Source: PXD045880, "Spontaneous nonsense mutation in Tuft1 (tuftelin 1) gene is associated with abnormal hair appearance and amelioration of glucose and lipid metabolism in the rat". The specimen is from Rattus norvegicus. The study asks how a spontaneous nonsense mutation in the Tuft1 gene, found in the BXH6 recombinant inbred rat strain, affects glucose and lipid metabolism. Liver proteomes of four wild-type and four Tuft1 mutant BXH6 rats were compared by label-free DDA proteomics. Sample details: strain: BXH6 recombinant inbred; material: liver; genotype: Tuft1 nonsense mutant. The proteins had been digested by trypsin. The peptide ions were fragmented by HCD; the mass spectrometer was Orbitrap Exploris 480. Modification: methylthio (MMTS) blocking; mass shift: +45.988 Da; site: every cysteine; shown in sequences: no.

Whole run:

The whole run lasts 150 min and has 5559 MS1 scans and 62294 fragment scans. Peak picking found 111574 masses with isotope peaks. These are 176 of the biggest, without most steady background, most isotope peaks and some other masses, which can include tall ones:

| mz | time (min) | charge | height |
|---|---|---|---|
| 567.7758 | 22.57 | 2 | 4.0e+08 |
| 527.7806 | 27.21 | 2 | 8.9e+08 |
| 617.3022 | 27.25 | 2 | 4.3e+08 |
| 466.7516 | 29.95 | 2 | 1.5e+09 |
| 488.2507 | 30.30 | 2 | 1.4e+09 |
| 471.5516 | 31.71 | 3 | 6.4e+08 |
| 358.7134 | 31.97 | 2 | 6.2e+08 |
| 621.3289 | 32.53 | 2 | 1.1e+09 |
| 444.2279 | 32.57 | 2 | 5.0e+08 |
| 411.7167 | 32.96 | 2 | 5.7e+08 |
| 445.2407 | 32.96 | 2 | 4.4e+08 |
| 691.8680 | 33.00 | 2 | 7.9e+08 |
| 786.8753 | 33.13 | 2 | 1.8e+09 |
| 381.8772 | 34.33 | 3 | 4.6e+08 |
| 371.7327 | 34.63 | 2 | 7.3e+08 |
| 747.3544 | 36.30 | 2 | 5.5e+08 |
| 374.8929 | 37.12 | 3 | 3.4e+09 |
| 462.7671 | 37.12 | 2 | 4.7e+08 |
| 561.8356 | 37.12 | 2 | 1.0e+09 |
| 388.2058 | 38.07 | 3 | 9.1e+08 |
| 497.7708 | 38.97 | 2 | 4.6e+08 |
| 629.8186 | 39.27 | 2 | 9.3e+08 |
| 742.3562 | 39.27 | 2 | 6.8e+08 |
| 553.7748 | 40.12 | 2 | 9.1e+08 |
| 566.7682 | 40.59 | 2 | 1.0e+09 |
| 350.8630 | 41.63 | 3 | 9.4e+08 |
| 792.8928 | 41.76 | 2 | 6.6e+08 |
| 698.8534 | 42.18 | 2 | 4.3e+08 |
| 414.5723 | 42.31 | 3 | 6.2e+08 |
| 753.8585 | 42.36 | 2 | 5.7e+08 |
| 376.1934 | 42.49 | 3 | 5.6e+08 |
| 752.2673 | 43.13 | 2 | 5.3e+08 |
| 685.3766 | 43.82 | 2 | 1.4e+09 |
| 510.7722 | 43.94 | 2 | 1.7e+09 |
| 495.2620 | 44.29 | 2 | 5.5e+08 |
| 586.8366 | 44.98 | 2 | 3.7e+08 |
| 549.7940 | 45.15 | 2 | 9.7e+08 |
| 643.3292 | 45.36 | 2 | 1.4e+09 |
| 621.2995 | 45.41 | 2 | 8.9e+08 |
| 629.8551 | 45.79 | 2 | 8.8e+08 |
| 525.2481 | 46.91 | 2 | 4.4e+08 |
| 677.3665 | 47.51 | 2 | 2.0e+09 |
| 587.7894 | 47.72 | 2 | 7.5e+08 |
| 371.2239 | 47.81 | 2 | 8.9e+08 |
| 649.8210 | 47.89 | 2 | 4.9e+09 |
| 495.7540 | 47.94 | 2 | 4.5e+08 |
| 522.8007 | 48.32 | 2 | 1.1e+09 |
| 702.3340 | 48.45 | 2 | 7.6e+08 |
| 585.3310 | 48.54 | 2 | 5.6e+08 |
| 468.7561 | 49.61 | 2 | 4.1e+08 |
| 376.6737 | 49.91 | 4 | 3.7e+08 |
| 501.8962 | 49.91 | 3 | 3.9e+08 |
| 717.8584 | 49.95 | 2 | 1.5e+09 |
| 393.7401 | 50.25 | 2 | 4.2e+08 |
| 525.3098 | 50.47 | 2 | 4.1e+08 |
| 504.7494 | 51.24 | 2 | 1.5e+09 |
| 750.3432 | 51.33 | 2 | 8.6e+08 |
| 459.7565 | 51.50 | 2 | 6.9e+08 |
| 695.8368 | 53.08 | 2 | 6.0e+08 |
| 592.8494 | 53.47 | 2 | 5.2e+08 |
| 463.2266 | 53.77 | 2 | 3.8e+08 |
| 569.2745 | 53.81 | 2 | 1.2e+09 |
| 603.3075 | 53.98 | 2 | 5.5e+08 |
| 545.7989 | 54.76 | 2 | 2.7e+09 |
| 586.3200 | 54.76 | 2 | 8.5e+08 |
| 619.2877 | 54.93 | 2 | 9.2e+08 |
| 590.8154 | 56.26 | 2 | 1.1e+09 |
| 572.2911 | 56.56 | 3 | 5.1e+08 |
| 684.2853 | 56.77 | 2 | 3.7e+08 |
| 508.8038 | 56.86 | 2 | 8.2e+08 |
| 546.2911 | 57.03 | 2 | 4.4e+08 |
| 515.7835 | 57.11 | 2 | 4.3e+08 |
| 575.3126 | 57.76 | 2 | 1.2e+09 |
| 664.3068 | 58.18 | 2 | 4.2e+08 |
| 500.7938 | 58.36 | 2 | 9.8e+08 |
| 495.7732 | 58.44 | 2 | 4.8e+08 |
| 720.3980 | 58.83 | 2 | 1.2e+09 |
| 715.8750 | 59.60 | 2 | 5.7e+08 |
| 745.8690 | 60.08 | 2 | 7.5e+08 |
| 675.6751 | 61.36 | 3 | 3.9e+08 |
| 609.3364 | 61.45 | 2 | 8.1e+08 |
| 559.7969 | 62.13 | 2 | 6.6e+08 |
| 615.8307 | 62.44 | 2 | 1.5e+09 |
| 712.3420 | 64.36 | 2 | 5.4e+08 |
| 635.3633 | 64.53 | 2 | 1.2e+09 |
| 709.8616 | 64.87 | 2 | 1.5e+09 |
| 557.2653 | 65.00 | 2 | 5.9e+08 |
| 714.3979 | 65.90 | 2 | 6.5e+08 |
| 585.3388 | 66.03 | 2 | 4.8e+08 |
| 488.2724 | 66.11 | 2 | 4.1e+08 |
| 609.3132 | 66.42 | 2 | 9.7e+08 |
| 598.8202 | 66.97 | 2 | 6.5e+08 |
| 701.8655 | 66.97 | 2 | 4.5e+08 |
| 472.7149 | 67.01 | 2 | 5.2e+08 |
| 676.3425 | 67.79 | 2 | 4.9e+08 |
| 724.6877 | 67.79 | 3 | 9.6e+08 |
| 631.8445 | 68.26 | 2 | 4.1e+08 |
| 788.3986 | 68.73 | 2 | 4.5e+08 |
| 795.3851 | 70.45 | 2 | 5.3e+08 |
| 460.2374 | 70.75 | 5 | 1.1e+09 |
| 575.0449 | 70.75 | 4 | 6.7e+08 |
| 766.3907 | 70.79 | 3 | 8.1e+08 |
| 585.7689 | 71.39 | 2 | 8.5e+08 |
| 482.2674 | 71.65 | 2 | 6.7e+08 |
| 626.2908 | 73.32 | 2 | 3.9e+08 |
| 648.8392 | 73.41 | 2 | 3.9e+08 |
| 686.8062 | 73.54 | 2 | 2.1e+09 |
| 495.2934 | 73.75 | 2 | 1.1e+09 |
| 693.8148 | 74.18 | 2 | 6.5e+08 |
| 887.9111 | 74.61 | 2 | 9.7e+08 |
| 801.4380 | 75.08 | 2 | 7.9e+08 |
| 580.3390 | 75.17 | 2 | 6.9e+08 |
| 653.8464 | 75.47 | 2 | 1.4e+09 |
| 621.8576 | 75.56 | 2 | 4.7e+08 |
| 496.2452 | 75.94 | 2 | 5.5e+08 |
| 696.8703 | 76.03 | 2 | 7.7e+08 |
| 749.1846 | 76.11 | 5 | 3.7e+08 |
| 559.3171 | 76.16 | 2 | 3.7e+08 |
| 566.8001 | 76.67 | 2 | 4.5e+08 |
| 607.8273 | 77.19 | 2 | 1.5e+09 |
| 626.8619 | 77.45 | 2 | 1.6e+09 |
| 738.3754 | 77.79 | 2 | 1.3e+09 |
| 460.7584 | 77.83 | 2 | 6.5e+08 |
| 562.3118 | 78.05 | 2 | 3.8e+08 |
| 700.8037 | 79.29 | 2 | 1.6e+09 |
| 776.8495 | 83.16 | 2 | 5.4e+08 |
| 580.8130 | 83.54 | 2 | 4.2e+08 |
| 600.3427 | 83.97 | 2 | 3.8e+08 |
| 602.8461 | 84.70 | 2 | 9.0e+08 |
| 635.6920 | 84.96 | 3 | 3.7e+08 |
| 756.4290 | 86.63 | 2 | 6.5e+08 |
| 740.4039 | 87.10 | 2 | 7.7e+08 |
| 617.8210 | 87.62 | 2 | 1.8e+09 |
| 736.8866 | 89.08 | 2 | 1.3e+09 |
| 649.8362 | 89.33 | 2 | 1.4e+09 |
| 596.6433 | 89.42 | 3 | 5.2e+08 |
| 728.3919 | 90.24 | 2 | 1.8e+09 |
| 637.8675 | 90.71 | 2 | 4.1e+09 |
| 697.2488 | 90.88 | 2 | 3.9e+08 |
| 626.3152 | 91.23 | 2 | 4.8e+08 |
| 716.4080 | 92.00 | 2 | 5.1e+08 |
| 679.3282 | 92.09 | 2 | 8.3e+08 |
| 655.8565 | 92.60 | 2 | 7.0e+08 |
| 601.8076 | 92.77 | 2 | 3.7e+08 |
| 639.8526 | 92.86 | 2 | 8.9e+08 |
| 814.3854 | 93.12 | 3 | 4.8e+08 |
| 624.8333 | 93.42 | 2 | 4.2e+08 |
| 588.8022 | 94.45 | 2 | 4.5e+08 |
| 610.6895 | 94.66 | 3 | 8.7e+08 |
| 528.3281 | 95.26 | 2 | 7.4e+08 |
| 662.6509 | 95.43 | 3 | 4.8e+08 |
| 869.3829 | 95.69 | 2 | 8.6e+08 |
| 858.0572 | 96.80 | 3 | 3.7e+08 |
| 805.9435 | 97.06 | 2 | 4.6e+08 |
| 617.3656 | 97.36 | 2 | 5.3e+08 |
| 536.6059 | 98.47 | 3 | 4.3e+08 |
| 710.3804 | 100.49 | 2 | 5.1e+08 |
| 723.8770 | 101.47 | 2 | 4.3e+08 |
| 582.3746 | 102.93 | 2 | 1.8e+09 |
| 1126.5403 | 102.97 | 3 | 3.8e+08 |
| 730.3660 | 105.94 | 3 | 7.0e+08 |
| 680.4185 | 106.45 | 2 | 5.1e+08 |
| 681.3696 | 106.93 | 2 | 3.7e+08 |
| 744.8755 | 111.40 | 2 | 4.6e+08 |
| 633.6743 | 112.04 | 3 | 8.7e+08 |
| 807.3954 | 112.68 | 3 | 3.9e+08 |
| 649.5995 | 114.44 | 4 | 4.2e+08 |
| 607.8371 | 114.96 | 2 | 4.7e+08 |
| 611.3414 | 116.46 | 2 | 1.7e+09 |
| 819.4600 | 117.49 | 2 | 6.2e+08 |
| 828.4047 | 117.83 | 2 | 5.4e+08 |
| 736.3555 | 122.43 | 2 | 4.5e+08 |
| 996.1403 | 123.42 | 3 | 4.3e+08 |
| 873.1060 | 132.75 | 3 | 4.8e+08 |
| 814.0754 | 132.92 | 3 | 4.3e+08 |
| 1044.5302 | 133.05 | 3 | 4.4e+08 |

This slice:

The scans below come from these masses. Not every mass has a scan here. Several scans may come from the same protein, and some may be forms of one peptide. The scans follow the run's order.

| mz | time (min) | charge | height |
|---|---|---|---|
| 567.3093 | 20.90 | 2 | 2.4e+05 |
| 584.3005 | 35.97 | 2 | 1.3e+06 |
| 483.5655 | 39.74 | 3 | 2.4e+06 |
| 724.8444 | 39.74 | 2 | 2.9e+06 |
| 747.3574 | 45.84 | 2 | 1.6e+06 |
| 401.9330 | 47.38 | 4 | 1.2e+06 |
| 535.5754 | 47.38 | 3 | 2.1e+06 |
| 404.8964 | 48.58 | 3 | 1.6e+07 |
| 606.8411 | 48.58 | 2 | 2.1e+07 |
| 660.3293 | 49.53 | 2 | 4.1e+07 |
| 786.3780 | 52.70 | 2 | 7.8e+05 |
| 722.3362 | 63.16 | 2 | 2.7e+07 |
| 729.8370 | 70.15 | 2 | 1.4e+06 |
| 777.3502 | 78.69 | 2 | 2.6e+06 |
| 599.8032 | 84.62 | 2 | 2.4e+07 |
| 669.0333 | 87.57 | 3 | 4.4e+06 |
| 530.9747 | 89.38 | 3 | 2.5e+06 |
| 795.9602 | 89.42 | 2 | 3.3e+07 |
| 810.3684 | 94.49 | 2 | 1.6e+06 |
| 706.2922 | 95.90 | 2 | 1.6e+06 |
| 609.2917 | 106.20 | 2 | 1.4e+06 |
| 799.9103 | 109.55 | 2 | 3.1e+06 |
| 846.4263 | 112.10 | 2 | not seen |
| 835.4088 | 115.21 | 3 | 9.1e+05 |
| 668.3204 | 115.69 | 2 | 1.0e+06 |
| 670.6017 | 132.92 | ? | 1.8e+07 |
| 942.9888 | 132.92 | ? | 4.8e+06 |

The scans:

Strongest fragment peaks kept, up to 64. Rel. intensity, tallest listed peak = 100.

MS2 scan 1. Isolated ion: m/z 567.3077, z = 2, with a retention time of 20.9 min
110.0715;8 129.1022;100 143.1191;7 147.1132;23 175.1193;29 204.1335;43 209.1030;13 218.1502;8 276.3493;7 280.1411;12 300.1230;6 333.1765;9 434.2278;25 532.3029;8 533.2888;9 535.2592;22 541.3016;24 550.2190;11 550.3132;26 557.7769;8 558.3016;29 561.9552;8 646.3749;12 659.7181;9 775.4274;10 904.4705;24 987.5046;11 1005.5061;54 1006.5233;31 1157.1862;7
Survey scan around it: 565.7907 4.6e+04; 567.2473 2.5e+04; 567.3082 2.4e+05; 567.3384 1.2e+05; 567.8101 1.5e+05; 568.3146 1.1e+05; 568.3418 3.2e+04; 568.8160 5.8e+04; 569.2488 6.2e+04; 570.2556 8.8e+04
Candidates:
1. KTEEIVTEGK (prob. 0.99)
From: Acyl-coenzyme A diphosphatase NUDT19 (Nudt19, Q6AYD9)
Assignments: y(1)-H2O (129.1022), y(1) (147.1132), y(2) (204.1335), y(3) (333.1765), y(4) (434.2278), y(5) (533.2888), precursor-H2O²⁺ (558.3016), y(6) (646.3749), y(7) (775.4274), y(8) (904.4705), b(9) (987.5046), y(9) (1005.5061)

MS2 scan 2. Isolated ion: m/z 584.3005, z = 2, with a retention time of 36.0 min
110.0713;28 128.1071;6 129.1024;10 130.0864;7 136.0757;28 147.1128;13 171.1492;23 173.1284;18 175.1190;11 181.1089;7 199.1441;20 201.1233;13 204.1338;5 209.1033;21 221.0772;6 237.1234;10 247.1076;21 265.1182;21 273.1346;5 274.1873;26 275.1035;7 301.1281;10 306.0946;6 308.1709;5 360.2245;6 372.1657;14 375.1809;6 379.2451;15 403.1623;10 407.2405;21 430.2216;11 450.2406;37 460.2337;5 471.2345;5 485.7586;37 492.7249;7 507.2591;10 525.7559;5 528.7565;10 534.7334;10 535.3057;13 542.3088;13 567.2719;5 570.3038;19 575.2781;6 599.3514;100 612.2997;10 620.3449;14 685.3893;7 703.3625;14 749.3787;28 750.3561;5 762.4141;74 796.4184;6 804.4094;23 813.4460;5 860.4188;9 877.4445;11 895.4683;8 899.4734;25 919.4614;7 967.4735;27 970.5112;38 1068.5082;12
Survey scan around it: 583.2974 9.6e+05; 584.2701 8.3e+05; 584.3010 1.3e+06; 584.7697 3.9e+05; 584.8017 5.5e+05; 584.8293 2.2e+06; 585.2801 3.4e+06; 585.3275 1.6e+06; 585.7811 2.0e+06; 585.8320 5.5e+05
Candidates:
1. VTYTAQDEIK (prob. 0.99)
From: Complement factor H-related 2 (Cfhr2, A0A8I6ATZ0)
Assignments: y(1)-H2O (129.1024), y(1)-NH3 (130.0864), imm Y (136.0757), y(1) (147.1128), a(2) (173.1284), b(2) (201.1233), y(9)-H2O²⁺ (525.7559), y(6) (703.3625), y(7) (804.4094), y(8) (967.4735)
Probably mixed in: EYQELM(ox)NVK/2 at m/z 585.28, with y(3) (360.2245), y(4) (507.2591), y(5) (620.3449), y(7) (877.4445)

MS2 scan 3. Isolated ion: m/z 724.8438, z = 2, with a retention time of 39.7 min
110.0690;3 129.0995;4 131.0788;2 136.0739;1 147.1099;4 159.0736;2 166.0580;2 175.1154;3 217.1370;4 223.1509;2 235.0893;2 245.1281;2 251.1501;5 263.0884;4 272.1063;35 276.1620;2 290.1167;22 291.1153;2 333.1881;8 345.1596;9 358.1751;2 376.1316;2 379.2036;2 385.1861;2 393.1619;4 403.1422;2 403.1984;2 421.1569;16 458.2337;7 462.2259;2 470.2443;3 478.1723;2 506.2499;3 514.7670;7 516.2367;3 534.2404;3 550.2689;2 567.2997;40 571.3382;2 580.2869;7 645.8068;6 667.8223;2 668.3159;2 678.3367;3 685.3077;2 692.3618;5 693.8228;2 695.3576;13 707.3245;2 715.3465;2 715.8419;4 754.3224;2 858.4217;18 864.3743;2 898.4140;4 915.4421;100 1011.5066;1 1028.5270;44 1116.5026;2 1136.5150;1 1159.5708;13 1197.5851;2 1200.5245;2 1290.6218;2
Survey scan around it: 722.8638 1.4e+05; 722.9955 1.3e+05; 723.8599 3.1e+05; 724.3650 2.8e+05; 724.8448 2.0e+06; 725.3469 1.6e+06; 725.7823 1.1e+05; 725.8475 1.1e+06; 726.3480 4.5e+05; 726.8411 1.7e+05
Candidates:
1. GTMMIGYQPHGTR (prob. 0.99)
From: Cysteine sulfinic acid decarboxylase (Csad, Q64611)
Assignments: imm H (110.0690), imm Y (136.0739), b(2) (159.0736), internal MM (263.0884), b(3)-H2O (272.1063), b(3) (290.1167), y(3) (333.1881), a(4) (393.1619), b(4)-H2O (403.1422), b(4) (421.1569), y(4) (470.2443), y(9)-NH3²⁺ (506.2499), y(9)²⁺ (514.7670), b(5) (534.2404), y(5)-NH3 (550.2689), y(5) (567.2997), y(10)²⁺ (580.2869), y(11)²⁺ (645.8068), y(6)-NH3 (678.3367), y(6) (695.3576), precursor-H2O²⁺ (715.8419), b(7) (754.3224), y(7) (858.4217), b(8)-H2O (864.3743), y(8)-NH3 (898.4140), y(8) (915.4421), y(9)-NH3 (1011.5066), y(9) (1028.5270), b(10) (1116.5026), y(10) (1159.5708)

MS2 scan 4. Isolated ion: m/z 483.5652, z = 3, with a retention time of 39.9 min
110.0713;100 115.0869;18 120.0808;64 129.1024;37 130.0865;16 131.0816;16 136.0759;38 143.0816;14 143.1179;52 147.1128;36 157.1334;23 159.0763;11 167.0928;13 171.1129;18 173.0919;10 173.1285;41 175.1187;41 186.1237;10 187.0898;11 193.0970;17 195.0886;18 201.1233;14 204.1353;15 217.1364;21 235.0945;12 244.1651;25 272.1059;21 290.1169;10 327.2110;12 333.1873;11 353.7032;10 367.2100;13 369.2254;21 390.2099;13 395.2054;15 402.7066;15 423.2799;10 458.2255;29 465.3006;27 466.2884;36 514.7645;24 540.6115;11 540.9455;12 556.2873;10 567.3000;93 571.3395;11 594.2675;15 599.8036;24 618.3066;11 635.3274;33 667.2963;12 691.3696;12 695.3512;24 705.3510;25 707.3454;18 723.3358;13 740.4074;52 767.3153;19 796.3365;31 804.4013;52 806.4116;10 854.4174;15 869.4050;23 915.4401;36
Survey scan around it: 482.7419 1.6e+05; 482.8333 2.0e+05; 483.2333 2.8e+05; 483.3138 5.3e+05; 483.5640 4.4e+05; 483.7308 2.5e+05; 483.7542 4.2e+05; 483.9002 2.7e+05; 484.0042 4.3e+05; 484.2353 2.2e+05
Same neutral mass as scan 3, at another charge and at about the same time. Recurring here: scan 3's b(2), b(3), y(3), y(5), y(6), y(8) and y(9)²⁺.
Candidates:
1. GTMMIGYQPHGTR (prob. 0.99)
From: Cysteine sulfinic acid decarboxylase (Csad, Q64611)
Assignments: imm H (110.0713), a(2) (131.0816), imm Y (136.0759), b(2) (159.0763), y(1) (175.1187), b(3)-H2O (272.1059), b(3) (290.1169), y(3) (333.1873), y(8)²⁺ (458.2255), y(9)²⁺ (514.7645), y(5) (567.3000), y(6) (695.3512), y(8) (915.4401)

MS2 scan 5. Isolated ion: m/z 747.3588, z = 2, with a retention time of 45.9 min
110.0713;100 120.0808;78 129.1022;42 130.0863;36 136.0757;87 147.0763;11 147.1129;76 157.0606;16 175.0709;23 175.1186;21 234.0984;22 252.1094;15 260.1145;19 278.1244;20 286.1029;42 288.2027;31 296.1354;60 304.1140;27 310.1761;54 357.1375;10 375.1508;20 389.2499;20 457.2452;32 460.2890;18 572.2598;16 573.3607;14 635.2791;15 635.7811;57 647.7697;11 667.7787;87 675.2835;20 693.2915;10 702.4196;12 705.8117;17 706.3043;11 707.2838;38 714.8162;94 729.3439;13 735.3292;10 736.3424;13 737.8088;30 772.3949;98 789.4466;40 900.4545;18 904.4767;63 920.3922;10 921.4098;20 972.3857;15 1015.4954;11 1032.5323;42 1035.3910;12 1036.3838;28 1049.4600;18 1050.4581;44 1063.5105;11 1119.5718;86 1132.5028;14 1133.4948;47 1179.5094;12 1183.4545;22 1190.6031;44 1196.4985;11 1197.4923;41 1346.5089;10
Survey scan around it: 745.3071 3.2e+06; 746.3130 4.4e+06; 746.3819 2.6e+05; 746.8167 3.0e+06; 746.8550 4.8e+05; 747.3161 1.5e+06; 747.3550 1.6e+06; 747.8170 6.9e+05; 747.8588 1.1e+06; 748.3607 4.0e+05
Candidates:
1. SSEASQDSELATLR (prob. 0.99)
From: Angiopoietin-like 6 (Angptl6, B2RYM1)
Assignments: a(2) (147.0763), b(2)-H2O (157.0606), b(2) (175.0709), y(1) (175.1186), b(3)-H2O (286.1029), y(2) (288.2027), b(3) (304.1140), b(4)-H2O (357.1375), b(4) (375.1508), y(3) (389.2499), y(4) (460.2890), y(6) (702.4196), y(7) (789.4466), y(8) (904.4767), y(9)-NH3 (1015.4954), y(9) (1032.5323), y(10) (1119.5718), y(11) (1190.6031)

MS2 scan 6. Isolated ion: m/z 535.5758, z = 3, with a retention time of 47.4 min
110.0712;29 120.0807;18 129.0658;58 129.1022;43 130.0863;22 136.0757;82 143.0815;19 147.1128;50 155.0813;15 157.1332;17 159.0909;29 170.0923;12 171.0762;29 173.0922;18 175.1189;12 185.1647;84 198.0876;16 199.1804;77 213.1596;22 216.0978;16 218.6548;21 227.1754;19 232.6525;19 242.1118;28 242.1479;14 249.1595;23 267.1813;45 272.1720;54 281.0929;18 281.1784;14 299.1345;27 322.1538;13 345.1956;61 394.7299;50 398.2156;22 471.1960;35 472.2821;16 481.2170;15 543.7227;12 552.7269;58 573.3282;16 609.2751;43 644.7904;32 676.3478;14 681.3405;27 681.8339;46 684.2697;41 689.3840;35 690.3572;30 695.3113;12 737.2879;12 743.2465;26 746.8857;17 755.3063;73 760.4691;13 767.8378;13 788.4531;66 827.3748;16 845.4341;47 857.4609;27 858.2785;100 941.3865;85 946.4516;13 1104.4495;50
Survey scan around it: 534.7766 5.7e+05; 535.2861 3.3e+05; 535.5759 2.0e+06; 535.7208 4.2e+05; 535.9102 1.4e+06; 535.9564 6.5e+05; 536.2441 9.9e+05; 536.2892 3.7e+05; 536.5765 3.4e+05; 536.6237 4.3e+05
Candidates:
1. AGSTALYWACHGGHK (prob. 0.99)
From: Osteoclast-stimulating factor 1 (Ostf1, Q6P686)
Assignments: imm H (110.0712), b(2) (129.0658), y(1)-H2O (129.1022), y(1)-NH3 (130.0863), imm Y (136.0757), y(1) (147.1128), imm W (159.0909), b(3)-H2O (198.0876), b(3) (216.0978), b(4)-H2O (299.1345), y(4) (398.2156), y(8)²⁺ (471.1960), y(9)²⁺ (552.7269), y(10)²⁺ (609.2751), y(11)²⁺ (644.7904), y(6) (684.2697), y(12)²⁺ (695.3113), y(7) (755.3063), y(8) (941.3865), y(9) (1104.4495)

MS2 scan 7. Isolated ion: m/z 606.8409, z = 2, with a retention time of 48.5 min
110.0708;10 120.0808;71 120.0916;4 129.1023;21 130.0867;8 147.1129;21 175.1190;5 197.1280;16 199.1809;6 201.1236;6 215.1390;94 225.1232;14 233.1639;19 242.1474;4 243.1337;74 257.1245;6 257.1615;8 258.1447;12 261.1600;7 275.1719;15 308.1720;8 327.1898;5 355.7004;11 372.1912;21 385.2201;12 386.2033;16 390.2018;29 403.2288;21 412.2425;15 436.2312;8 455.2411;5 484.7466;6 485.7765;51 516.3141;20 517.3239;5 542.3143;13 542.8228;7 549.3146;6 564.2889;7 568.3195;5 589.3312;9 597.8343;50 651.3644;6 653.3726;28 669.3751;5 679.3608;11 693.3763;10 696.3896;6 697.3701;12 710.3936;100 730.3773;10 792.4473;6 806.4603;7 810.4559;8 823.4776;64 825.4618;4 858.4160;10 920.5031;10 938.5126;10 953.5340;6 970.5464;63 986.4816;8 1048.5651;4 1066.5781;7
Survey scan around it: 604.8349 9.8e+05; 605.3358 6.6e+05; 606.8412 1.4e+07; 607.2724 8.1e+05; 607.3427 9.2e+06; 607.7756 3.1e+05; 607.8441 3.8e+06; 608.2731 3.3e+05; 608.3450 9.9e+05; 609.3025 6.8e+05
Candidates:
1. ELFLGHIQQK (prob. 0.99)
From: Complex I assembly factor ACAD9, mitochondrial (Acad9, B1WC61)
Assignments: imm H (110.0708), imm F (120.0808), y(1)-H2O (129.1023), y(1)-NH3 (130.0867), y(1) (147.1129), a(2) (215.1390), b(2)-H2O (225.1232), internal LF-CO (233.1639), internal IQ (242.1474), b(2) (243.1337), internal QQ (257.1245), y(2)-H2O (257.1615), y(2)-NH3 (258.1447), internal LF (261.1600), y(2) (275.1719), internal LGH (308.1720), y(5)²⁺ (327.1898), y(6)²⁺ (355.7004), b(3)-H2O (372.1912), y(3)-H2O (385.2201), y(3)-NH3 (386.2033), b(3) (390.2018), y(3) (403.2288), y(7)²⁺ (412.2425), internal GHIQ (436.2312), internal FLGH (455.2411), y(8)²⁺ (485.7765), y(4) (516.3141), y(9)²⁺ (542.3143), precursor-H2O²⁺ (597.8343), y(5) (653.3726), a(6) (669.3751), b(6)-H2O (679.3608), b(6) (697.3701), y(6) (710.3936), b(7)-H2O (792.4473), b(7) (810.4559), y(7) (823.4776), b(8)-H2O (920.5031), b(8) (938.5126), y(8) (970.5464), b(9)-H2O (1048.5651)

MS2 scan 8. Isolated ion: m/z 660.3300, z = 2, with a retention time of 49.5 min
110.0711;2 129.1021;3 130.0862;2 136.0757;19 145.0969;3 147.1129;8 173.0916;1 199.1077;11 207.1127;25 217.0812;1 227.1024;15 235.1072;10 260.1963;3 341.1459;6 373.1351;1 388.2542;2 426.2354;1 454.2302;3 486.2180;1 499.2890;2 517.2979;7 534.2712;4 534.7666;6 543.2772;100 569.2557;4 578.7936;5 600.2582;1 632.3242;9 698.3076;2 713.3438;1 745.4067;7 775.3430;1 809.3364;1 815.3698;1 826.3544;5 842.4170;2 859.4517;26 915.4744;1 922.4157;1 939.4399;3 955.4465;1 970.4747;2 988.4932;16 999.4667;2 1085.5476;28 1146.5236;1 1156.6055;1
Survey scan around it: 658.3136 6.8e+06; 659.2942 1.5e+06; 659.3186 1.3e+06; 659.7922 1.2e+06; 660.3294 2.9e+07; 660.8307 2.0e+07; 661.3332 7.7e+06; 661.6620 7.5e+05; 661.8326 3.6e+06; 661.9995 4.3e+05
Candidates:
1. YAPENLDEQIK (prob. 0.99)
From: Complex I assembly factor ACAD9, mitochondrial (Acad9, B1WC61)
Assignments: y(1)-H2O (129.1021), y(1)-NH3 (130.0862), imm Y (136.0757), y(1) (147.1129), internal PE-CO (199.1077), a(2) (207.1127), internal PE (227.1024), b(2) (235.1072), y(2) (260.1963), internal PEN (341.1459), internal DEQ (373.1351), y(3) (388.2542), internal PENL (454.2302), internal LDEQ (486.2180), y(4)-H2O (499.2890), y(4) (517.2979), y(9)-H2O²⁺ (534.2712), y(9)-NH3²⁺ (534.7666), y(9)²⁺ (543.2772), internal PENLD (569.2557), y(10)²⁺ (578.7936), y(5) (632.3242), y(6) (745.4067), y(7)-NH3 (842.4170), y(7) (859.4517), y(8)-H2O (970.4747), y(8) (988.4932), y(9) (1085.5476)

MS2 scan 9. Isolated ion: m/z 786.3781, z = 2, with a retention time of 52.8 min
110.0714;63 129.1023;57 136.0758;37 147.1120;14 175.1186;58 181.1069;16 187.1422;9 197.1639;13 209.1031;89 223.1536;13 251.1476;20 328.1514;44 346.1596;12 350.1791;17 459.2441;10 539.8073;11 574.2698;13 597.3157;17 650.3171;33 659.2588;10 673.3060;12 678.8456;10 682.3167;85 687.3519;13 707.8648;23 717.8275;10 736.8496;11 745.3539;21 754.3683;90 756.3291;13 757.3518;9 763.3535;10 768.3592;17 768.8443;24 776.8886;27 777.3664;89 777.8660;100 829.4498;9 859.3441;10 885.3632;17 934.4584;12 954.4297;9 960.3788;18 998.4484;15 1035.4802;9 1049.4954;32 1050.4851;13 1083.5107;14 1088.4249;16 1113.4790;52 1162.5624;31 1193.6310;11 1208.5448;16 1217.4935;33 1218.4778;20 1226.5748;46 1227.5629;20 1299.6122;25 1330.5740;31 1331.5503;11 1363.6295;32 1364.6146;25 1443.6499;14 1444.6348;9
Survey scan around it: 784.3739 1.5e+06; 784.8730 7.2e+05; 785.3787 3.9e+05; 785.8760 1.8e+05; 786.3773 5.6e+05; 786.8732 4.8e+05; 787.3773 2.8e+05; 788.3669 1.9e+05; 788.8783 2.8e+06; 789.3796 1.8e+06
Candidates:
1. KLIEQTAEYACTR (prob. 0.90)
From: Complex I assembly factor ACAD9, mitochondrial (Acad9, B1WC61)
Assignments: imm Y (136.0758), y(1) (175.1186), y(5) (659.2588), precursor-H2O²⁺ (777.3664), precursor-NH3²⁺ (777.8660), y(7) (859.3441), y(8) (960.3788), y(10) (1217.4935), y(11) (1330.5740), y(12) (1443.6499)

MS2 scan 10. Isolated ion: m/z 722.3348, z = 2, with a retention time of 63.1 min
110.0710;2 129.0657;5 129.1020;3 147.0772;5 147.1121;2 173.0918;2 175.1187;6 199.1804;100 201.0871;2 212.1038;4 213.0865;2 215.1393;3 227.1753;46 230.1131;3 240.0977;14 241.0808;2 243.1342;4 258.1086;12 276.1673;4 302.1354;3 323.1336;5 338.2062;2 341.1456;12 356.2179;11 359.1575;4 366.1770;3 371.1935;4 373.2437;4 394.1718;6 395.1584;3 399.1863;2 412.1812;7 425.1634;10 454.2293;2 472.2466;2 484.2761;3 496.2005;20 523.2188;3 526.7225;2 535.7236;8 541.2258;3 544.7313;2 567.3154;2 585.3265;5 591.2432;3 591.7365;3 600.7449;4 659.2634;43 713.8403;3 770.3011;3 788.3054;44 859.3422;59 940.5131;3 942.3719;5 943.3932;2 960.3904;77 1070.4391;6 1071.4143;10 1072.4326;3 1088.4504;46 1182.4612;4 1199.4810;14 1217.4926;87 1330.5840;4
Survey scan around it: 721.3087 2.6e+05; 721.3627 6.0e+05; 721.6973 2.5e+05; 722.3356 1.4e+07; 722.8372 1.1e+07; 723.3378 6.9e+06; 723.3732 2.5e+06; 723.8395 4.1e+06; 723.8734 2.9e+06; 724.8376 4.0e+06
Against scan 9, the neutral mass is about 128.09 Da lighter. Recurring here: that scan's y(1), y(5), y(7), y(8), y(10) and y(11).
Candidates:
1. LIEQTAEYACTR (prob. 0.99)
From: Complex I assembly factor ACAD9, mitochondrial (Acad9, B1WC61)
Assignments: internal TA (173.0918), y(1) (175.1187), a(2) (199.1804), internal AE (201.0871), internal QT-H2O (212.1038), internal IE-CO (215.1393), b(2) (227.1753), internal QT (230.1131), internal EQ-H2O (240.0977), internal IE (243.1342), internal EQ (258.1086), y(2) (276.1673), internal TAE (302.1354), b(3)-H2O (338.2062), internal EQT-H2O (341.1456), b(3) (356.2179), internal EQT (359.1575), internal IEQ (371.1935), y(3) (425.1634), b(4) (484.2761), y(4) (496.2005), y(9)-H2O²⁺ (535.7236), y(9)²⁺ (544.7313), b(5)-H2O (567.3154), b(5) (585.3265), y(5) (659.2634), y(6)-H2O (770.3011), y(6) (788.3054), y(7) (859.3422), y(8)-H2O (942.3719), y(8) (960.3904), y(9)-H2O (1070.4391), y(9)-NH3 (1071.4143), y(9) (1088.4504), y(10)-H2O (1199.4810), y(10) (1217.4926), y(11) (1330.5840)

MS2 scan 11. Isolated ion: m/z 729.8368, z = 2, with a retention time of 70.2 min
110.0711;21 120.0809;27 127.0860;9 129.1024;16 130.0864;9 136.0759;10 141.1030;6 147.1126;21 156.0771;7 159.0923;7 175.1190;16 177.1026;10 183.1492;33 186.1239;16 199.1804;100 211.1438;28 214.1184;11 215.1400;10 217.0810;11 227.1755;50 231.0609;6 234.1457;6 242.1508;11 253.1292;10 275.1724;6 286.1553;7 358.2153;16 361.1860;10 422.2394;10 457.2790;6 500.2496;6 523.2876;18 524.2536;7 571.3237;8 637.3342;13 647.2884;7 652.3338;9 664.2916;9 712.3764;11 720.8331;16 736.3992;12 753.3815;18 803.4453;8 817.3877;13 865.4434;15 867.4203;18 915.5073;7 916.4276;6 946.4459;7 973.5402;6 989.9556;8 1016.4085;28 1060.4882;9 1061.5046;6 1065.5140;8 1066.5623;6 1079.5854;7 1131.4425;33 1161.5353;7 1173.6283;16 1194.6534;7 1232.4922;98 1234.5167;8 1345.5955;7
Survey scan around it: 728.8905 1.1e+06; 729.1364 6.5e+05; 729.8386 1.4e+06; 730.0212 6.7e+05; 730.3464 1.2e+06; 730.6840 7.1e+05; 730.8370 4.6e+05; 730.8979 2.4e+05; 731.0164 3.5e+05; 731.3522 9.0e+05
Candidates:
1. LLTDCNTETFQK (prob. 0.99)
From: Vacuolar protein sorting-associated protein 53 homolog (Vps53, A6HGU5)
Assignments: imm F (120.0809), y(1)-H2O (129.1024), y(1)-NH3 (130.0864), y(1) (147.1126), a(2) (199.1804), internal LT (215.1400), internal TD (217.0810), b(2) (227.1755), y(2) (275.1724), y(3) (422.2394), y(4) (523.2876), y(5) (652.3338), y(11)-H2O²⁺ (664.2916), precursor-H2O²⁺ (720.8331), y(6) (753.3815), y(7) (867.4203), y(8) (1016.4085), y(9) (1131.4425), y(10) (1232.4922)

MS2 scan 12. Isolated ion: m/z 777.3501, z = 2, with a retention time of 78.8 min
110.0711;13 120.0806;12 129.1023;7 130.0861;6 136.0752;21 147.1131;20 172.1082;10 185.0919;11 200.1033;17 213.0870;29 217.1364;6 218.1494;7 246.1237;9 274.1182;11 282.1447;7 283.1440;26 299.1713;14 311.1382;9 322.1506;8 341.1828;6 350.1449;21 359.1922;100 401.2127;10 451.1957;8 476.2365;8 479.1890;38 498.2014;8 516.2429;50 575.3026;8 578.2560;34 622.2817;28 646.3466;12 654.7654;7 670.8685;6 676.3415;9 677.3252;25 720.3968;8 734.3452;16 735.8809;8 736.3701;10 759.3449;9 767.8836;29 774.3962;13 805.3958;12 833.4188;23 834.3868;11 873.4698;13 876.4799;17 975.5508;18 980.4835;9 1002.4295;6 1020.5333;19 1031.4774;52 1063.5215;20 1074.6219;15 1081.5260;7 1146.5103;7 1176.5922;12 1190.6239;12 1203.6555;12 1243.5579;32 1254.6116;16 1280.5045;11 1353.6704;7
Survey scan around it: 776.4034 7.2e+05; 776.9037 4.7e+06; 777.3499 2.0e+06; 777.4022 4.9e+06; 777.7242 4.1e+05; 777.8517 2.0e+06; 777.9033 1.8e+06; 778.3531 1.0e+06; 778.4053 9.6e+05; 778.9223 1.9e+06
Candidates:
1. YFPDPEEFQPER (prob. 0.99)
From: Cytochrome P450 4V2 (Cyp4v2, A2RRT9)
Assignments: imm F (120.0806), imm Y (136.0752), a(2) (283.1440), b(2) (311.1382), y(3) (401.2127), y(8)²⁺ (516.2429), y(10)²⁺ (622.2817), y(5) (676.3415), y(8) (1031.4774), y(9) (1146.5103), y(10) (1243.5579)
Probably mixed in: QAVSM(ox)FVQAVEEAK/2 at m/z 776.89, with y(1) (147.1131), b(2) (200.1033), y(2) (218.1494), b(3) (299.1713), y(4) (476.2365), y(5) (575.3026), y(7) (774.3962), y(8) (873.4698), y(9) (1020.5333), y(12) (1353.6704)

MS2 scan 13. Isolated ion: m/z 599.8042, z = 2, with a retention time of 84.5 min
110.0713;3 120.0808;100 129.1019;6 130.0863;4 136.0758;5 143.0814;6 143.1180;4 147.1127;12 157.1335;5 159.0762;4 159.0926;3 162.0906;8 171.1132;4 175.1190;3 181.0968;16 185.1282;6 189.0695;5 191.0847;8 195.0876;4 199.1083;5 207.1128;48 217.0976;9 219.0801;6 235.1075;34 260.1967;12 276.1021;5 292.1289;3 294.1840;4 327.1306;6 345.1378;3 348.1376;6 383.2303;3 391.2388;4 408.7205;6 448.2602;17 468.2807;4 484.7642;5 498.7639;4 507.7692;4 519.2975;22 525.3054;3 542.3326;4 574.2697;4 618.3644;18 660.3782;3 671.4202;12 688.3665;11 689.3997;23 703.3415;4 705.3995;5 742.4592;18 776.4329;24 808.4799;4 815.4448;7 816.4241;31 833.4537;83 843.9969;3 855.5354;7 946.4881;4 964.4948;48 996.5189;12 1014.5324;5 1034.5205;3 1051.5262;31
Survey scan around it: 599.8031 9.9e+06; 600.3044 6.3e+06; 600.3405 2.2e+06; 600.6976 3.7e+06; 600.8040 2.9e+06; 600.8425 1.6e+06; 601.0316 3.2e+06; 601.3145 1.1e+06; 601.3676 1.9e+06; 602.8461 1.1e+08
Candidates:
1. FSMGSAVAGMLK (prob. 0.99)
From: Complex I assembly factor ACAD9, mitochondrial (Acad9, B1WC61)
Assignments: imm F (120.0808), y(1)-H2O (129.1019), y(1)-NH3 (130.0863), internal AV-CO (143.1180), y(1) (147.1127), internal SA (159.0762), internal AV (171.1132), internal MG (189.0695), internal SM-CO (191.0847), a(2) (207.1128), b(2)-H2O (217.0976), internal SM (219.0801), b(2) (235.1075), y(2) (260.1967), internal SMG (276.1021), b(3)-H2O (348.1376), y(3) (391.2388), y(9)-NH3²⁺ (408.7205), y(4) (448.2602), y(5) (519.2975), y(6) (618.3644), y(7) (689.3997), y(8) (776.4329), y(9)-H2O (815.4448), y(9)-NH3 (816.4241), y(9) (833.4537), y(10)-H2O (946.4881), y(10) (964.4948), y(11) (1051.5262)

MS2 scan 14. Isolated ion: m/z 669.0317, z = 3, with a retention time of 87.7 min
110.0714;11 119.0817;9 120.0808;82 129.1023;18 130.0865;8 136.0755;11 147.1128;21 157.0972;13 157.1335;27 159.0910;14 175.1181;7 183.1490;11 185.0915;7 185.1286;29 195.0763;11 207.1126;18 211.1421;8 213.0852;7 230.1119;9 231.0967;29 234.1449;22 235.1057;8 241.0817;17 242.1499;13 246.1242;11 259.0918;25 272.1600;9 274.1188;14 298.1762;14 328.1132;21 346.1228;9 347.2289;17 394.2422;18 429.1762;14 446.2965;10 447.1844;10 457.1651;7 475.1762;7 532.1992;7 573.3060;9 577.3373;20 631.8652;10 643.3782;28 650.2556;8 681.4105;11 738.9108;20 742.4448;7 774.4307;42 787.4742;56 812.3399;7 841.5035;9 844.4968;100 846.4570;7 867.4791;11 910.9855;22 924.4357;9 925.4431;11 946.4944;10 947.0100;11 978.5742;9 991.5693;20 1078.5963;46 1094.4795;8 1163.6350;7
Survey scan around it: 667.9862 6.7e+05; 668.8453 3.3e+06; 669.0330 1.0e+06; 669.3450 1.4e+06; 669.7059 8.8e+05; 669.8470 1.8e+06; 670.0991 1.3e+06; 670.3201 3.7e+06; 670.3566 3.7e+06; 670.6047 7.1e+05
Candidates:
1. IASWADVVNAHVVPGSGVVK (prob. 0.99)
From: Uridine 5'-monophosphate synthase (Umps, A6IRJ8)
Assignments: imm H (110.0714), y(1)-H2O (129.1023), y(1)-NH3 (130.0865), y(1) (147.1128), a(2) (157.1335), imm W (159.0910), b(2) (185.1286), b(3) (272.1600), y(13)²⁺ (631.8652), y(7) (643.3782), y(15)²⁺ (738.9108), y(8) (742.4448), y(16)²⁺ (774.4307), y(17)²⁺ (867.4791), y(18)²⁺ (910.9855), y(10) (978.5742)
Probably mixed in: EESFGPIMVISK/2 at m/z 668.85, with y(2) (234.1449), b(2) (259.0918), b(3) (346.1228), y(3) (347.2289), y(4) (446.2965), y(5) (577.3373), y(7) (787.4742), y(8) (844.4968), y(9) (991.5693), y(10) (1078.5963)

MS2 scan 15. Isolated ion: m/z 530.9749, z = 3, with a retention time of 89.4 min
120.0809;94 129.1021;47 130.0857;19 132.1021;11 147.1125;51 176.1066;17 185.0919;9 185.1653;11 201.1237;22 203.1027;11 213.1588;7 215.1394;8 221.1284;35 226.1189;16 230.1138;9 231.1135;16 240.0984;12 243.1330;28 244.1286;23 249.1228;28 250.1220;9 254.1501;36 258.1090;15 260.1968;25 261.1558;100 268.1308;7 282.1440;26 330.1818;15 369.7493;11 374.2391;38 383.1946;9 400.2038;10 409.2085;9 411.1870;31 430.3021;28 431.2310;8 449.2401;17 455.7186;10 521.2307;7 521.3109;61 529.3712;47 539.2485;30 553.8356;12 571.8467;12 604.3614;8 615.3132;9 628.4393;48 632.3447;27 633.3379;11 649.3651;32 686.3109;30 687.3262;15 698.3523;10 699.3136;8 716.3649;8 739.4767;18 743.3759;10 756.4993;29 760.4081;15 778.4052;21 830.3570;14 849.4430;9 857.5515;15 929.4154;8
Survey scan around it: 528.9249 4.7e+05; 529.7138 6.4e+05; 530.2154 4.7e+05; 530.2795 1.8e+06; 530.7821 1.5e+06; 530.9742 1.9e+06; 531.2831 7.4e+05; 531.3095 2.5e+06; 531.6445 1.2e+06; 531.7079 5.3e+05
Candidates:
1. FTVTPSTTQVVGILK (prob. 0.99)
From: F-actin-capping protein subunit alpha-2 (Capza2, Q3T1K5)
Assignments: imm F (120.0809), y(1)-H2O (129.1021), y(1)-NH3 (130.0857), y(1) (147.1125), a(2) (221.1284), b(2)-H2O (231.1135), b(2) (249.1228), y(2) (260.1968), b(3)-H2O (330.1818), y(4) (430.3021), b(4)-H2O (431.2310), b(4) (449.2401), y(5) (529.3712), y(11)²⁺ (571.8467), b(6)-H2O (615.3132), y(6) (628.4393), b(7)-H2O (716.3649), y(7)-NH3 (739.4767), y(7) (756.4993), y(8) (857.5515)

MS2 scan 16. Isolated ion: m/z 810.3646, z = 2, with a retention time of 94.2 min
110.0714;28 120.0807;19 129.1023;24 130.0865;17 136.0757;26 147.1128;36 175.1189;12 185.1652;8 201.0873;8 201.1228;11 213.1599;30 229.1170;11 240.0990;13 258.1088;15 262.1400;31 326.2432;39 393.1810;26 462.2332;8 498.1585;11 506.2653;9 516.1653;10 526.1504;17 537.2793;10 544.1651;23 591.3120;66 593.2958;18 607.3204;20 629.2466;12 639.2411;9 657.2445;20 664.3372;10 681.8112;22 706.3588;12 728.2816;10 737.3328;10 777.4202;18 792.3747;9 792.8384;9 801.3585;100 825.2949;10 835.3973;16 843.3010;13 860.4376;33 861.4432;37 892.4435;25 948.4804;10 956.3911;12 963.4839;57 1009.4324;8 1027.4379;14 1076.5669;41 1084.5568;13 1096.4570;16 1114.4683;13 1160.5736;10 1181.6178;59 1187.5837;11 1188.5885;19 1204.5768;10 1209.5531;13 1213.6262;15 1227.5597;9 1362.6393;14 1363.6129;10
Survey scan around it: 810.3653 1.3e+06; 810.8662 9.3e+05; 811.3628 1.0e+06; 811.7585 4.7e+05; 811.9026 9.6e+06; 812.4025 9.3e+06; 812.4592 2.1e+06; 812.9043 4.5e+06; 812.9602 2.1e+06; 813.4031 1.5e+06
Candidates:
1. EQCHLADLASLMDK (prob. 0.99)
From: Small ribosomal subunit protein mS27 (Mrps27, D4A3E8)
Assignments: imm H (110.0714), y(1)-H2O (129.1023), y(1)-NH3 (130.0865), y(1) (147.1128), internal SL (201.1228), internal DL (229.1170), b(2)-H2O (240.0990), b(2) (258.1088), y(2) (262.1400), y(3) (393.1810), y(4) (506.2653), b(4)-H2O (526.1504), b(4) (544.1651), y(5) (593.2958), y(11)²⁺ (607.3204), b(5)-H2O (639.2411), b(5) (657.2445), y(6) (664.3372), y(12)²⁺ (681.8112), b(6) (728.2816), y(13)-NH3²⁺ (737.3328), y(7) (777.4202), precursor-H2O²⁺ (801.3585), b(7)-H2O (825.2949), b(7) (843.3010), y(8) (892.4435), b(8) (956.3911), y(9) (963.4839), b(9)-H2O (1009.4324), b(9) (1027.4379), y(10) (1076.5669), b(10)-H2O (1096.4570), b(10) (1114.4683), b(11)-H2O (1209.5531), y(11) (1213.6262), b(11) (1227.5597), y(12) (1362.6393)

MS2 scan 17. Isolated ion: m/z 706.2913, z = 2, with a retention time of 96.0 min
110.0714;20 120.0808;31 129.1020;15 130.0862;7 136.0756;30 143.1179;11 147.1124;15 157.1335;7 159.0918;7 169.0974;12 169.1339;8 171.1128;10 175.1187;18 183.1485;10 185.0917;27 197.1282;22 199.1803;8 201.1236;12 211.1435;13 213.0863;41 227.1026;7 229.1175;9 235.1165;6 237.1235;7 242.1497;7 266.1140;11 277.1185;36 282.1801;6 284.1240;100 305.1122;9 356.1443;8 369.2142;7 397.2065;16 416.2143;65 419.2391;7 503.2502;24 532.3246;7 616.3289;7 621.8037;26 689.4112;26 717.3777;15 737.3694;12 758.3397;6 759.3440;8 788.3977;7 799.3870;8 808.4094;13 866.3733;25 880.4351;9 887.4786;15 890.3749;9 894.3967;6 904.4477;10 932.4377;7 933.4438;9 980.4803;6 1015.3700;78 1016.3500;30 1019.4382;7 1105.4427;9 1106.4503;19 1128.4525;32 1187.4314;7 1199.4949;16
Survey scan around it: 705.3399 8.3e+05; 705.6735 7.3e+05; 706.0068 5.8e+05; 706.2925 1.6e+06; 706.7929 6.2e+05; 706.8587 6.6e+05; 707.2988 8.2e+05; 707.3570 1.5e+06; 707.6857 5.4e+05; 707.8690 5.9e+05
Candidates:
1. DPALCCTLSPGDK (prob. 0.99)
From: Extracellular matrix protein 1 (Ecm1, Q62894)
Assignments: y(1)-H2O (129.1020), y(1)-NH3 (130.0862), y(1) (147.1124), internal PA (169.0974), a(2) (185.0917), internal LS (201.1236), b(2) (213.0863), b(3)-H2O (266.1140), internal PAL (282.1801), b(3) (284.1240), a(4) (369.2142), b(4) (397.2065), y(4) (416.2143), y(5) (503.2502), y(6) (616.3289), y(7) (717.3777), y(8) (866.3733), y(9) (1015.3700), y(10) (1128.4525), y(11) (1199.4949)

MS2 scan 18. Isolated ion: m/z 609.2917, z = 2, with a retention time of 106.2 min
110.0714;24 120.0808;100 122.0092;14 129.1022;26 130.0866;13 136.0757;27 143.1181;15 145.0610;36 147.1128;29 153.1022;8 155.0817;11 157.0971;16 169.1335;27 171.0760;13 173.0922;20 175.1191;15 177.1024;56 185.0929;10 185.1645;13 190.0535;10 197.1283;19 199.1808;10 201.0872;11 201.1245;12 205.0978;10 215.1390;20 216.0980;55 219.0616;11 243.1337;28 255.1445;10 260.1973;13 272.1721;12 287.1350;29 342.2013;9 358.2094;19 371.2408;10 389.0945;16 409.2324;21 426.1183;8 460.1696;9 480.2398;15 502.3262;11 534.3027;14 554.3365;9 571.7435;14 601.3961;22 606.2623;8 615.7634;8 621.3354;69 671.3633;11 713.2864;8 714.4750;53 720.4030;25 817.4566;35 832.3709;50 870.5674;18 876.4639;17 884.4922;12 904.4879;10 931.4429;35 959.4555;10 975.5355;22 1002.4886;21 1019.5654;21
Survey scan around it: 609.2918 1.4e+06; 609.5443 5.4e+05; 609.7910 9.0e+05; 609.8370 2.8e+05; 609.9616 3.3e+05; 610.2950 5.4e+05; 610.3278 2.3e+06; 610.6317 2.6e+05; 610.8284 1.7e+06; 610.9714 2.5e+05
Candidates:
1. SGAAVCEFFLK (prob. 0.99)
From: Cleavage and polyadenylation specificity factor subunit 4 (Cpsf4, Q5FVR7)
Assignments: imm F (120.0808), y(1)-H2O (129.1022), y(1)-NH3 (130.0866), b(2) (145.0610), y(1) (147.1128), b(3) (216.0980), y(2) (260.1973), b(4) (287.1350), internal CEF (426.1183), y(4) (554.3365), y(6) (832.3709), y(7) (931.4429), y(8) (1002.4886)

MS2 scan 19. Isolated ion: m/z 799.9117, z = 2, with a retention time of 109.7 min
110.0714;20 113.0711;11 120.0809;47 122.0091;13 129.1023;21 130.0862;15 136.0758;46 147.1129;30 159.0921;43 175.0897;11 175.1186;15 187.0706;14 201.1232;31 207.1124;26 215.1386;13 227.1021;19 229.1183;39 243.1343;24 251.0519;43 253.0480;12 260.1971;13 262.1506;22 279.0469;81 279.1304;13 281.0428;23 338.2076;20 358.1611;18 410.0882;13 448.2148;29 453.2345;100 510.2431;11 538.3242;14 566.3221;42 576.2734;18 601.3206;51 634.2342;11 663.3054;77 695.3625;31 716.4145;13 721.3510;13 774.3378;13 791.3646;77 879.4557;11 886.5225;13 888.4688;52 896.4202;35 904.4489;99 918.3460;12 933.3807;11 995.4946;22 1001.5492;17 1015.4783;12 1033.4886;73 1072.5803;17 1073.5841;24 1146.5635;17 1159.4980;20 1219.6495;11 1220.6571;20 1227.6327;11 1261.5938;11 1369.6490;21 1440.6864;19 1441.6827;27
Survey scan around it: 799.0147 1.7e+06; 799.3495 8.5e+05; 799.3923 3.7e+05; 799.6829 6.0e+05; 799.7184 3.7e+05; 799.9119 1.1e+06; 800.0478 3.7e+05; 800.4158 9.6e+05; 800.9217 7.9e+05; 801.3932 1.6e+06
Candidates:
1. (pyro)-QLLDLELQSQGESR (prob. 0.99)
From: Cysteine sulfinic acid decarboxylase (Csad, Q64611)
Assignments: y(1) (175.1186), b(2)-H2O (207.1124), y(2) (262.1506), b(3) (338.2076), internal DLE (358.1611), y(4) (448.2148), b(4) (453.2345), a(5) (538.3242), b(5) (566.3221), y(5) (576.2734), y(6) (663.3054), b(6) (695.3625), y(7)-NH3 (774.3378), y(7) (791.3646), y(8) (904.4489), y(9)-H2O (1015.4783), y(9) (1033.4886), y(11) (1261.5938)

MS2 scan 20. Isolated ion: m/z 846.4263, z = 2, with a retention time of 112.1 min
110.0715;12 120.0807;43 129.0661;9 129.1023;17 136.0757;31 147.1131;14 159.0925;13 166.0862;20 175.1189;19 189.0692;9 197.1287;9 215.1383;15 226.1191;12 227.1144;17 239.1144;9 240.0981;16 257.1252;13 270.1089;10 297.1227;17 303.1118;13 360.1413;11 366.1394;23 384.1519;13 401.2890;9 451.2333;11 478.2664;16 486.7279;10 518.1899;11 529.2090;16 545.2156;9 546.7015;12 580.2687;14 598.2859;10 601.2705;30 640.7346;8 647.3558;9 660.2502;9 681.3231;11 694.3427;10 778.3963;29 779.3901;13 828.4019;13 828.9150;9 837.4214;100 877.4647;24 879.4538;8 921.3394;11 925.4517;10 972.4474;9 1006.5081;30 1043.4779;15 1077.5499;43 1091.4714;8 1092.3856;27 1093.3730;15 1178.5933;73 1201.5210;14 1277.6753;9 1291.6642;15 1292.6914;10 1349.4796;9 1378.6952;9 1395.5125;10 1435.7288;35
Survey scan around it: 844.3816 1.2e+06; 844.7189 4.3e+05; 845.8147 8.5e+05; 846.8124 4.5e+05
Candidates:
1. QQGSITAEVMMDILR (prob. 0.99)
From: Secernin-2 (Scrn2, Q6AYR8)
Assignments: y(1) (175.1189), internal IT-H2O (197.1287), internal IT (215.1383), b(2)-H2O (239.1144), b(2)-NH3 (240.0981), b(2) (257.1252), b(3)-NH3 (297.1227), b(4)-NH3 (384.1519), y(3) (401.2890), b(6)-NH3 (598.2859), y(5) (647.3558), y(6) (778.3963), precursor-H2O²⁺ (837.4214), y(7) (877.4647), y(8) (1006.5081), y(9) (1077.5499), y(10) (1178.5933), y(13) (1435.7288)

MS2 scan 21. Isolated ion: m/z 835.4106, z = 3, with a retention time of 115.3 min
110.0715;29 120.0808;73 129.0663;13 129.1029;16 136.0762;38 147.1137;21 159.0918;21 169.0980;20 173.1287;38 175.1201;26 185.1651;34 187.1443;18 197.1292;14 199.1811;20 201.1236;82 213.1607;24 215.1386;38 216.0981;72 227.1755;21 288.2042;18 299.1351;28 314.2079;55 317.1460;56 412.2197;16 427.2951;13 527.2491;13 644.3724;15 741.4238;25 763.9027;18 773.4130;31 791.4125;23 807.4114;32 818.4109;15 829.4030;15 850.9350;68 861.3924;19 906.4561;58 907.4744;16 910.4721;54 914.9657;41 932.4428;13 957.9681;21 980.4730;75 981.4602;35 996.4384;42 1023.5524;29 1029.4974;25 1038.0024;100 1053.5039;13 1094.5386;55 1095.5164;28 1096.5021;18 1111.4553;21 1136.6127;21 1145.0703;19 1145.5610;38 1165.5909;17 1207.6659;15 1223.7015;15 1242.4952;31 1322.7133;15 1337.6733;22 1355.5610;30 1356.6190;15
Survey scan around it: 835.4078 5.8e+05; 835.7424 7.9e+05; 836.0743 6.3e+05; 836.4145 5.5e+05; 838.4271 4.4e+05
Candidates:
1. TNTLDMQSSGFDALLHEVQEIR (prob. 0.99)
From: Transmembrane and coiled-coil domain family 1 (Tmcc1, D3ZH14)
Assignments: imm H (110.0715), imm F (120.0808), y(1) (175.1201), internal TL-CO (187.1443), internal TL-H2O (197.1292), internal LL-CO (199.1811), internal TL (215.1386), b(2) (216.0981), internal LL (227.1755), y(2) (288.2042), b(3)-H2O (299.1351), b(3) (317.1460), b(4)-H2O (412.2197), b(5)-H2O (527.2491), y(5) (644.3724), y(13)²⁺ (763.9027), y(6) (773.4130), y(14)²⁺ (807.4114), precursor-H2O³⁺ (829.4030), y(15)²⁺ (850.9350), y(16)-NH3²⁺ (906.4561), y(7) (910.4721), y(16)²⁺ (914.9657), b(18)²⁺ (980.4730), y(8) (1023.5524), y(18)-NH3²⁺ (1029.4974), y(18)²⁺ (1038.0024), y(19)²⁺ (1094.5386), y(20)²⁺ (1145.0703), y(10) (1207.6659), y(11) (1322.7133)

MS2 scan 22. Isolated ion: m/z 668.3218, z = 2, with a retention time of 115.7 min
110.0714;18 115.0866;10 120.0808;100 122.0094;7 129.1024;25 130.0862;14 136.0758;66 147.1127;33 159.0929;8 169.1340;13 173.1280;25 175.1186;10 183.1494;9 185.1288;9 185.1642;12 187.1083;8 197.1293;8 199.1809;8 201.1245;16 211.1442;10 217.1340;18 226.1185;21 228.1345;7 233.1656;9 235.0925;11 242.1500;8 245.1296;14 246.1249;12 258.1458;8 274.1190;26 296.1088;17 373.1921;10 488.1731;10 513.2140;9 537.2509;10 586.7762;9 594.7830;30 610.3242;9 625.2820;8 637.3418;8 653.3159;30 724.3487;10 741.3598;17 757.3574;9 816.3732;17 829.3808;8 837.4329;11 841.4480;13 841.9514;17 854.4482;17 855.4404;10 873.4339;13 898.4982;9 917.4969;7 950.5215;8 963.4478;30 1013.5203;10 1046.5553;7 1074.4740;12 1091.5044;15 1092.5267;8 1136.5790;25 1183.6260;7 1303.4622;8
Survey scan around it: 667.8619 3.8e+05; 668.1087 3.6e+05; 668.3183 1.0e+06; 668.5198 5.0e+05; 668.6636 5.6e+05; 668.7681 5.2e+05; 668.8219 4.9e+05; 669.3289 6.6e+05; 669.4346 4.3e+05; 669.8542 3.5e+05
Candidates:
1. FPQFYPFLCK (prob. 0.99)
From: Type 2 lactosamine alpha-2,3-sialyltransferase (St3gal6, P61943)
Assignments: imm F (120.0808), y(1)-H2O (129.1024), y(1)-NH3 (130.0862), imm Y (136.0758), y(1) (147.1127), a(2) (217.1340), internal PQ (226.1185), b(2) (245.1296), y(2) (296.1088), y(9)²⁺ (594.7830), y(5) (653.3159), y(6) (816.3732), y(7) (963.4478), y(8)-NH3 (1074.4740), y(8) (1091.5044)

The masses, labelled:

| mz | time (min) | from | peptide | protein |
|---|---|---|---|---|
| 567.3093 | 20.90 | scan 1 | KTEEIVTEGK | Nudt19 |
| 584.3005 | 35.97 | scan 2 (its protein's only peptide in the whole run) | VTYTAQDEIK | Cfhr2 (rests on one peptide) |
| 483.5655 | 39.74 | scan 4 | GTMMIGYQPHGTR | Csad |
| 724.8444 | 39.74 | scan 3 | GTMMIGYQPHGTR | Csad |
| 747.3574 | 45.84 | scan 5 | SSEASQDSELATLR | Angptl6 |
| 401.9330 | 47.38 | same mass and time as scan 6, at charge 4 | AGSTALYWACHGGHK | Ostf1 |
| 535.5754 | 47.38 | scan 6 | AGSTALYWACHGGHK | Ostf1 |
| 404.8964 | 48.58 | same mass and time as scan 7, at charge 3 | ELFLGHIQQK | Acad9 |
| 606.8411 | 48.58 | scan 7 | ELFLGHIQQK | Acad9 |
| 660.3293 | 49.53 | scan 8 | YAPENLDEQIK | Acad9 |
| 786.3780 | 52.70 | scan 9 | KLIEQTAEYACTR | Acad9 |
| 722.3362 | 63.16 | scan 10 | LIEQTAEYACTR | Acad9 |
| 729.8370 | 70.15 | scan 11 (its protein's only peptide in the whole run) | LLTDCNTETFQK | Vps53 (rests on one peptide) |
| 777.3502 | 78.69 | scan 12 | YFPDPEEFQPER | Cyp4v2 |
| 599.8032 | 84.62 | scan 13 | FSMGSAVAGMLK | Acad9 |
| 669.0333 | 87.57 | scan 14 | IASWADVVNAHVVPGSGVVK | Umps |
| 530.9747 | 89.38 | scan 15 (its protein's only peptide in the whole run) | FTVTPSTTQVVGILK | Capza2 (rests on one peptide) |
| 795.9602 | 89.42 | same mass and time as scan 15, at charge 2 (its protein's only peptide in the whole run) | FTVTPSTTQVVGILK | Capza2 (rests on one peptide) |
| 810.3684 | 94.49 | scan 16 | EQCHLADLASLMDK | Mrps27 |
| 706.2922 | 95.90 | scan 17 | DPALCCTLSPGDK | Ecm1 |
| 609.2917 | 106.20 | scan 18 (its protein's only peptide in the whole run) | SGAAVCEFFLK | Cpsf4 (rests on one peptide) |
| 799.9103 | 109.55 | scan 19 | (pyro)-QLLDLELQSQGESR | Csad |
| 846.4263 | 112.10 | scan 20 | QQGSITAEVMMDILR | Scrn2 |
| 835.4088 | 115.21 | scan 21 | TNTLDMQSSGFDALLHEVQEIR | Tmcc1 |
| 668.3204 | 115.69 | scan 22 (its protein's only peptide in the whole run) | FPQFYPFLCK | St3gal6 (rests on one peptide) |
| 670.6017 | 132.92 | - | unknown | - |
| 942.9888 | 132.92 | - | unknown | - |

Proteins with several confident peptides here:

- Scans 3, 4 and 19: 2 peptides of Cysteine sulfinic acid decarboxylase (Csad, Q64611). These scans cover residues 54-67 and 449-461 of its 493 residues.
- Scans 7, 8, 9, 10 and 13: 5 peptides of Complex I assembly factor ACAD9, mitochondrial (Acad9, B1WC61). These scans cover residues 46-55, 309-333 and 593-603 of its 625 residues.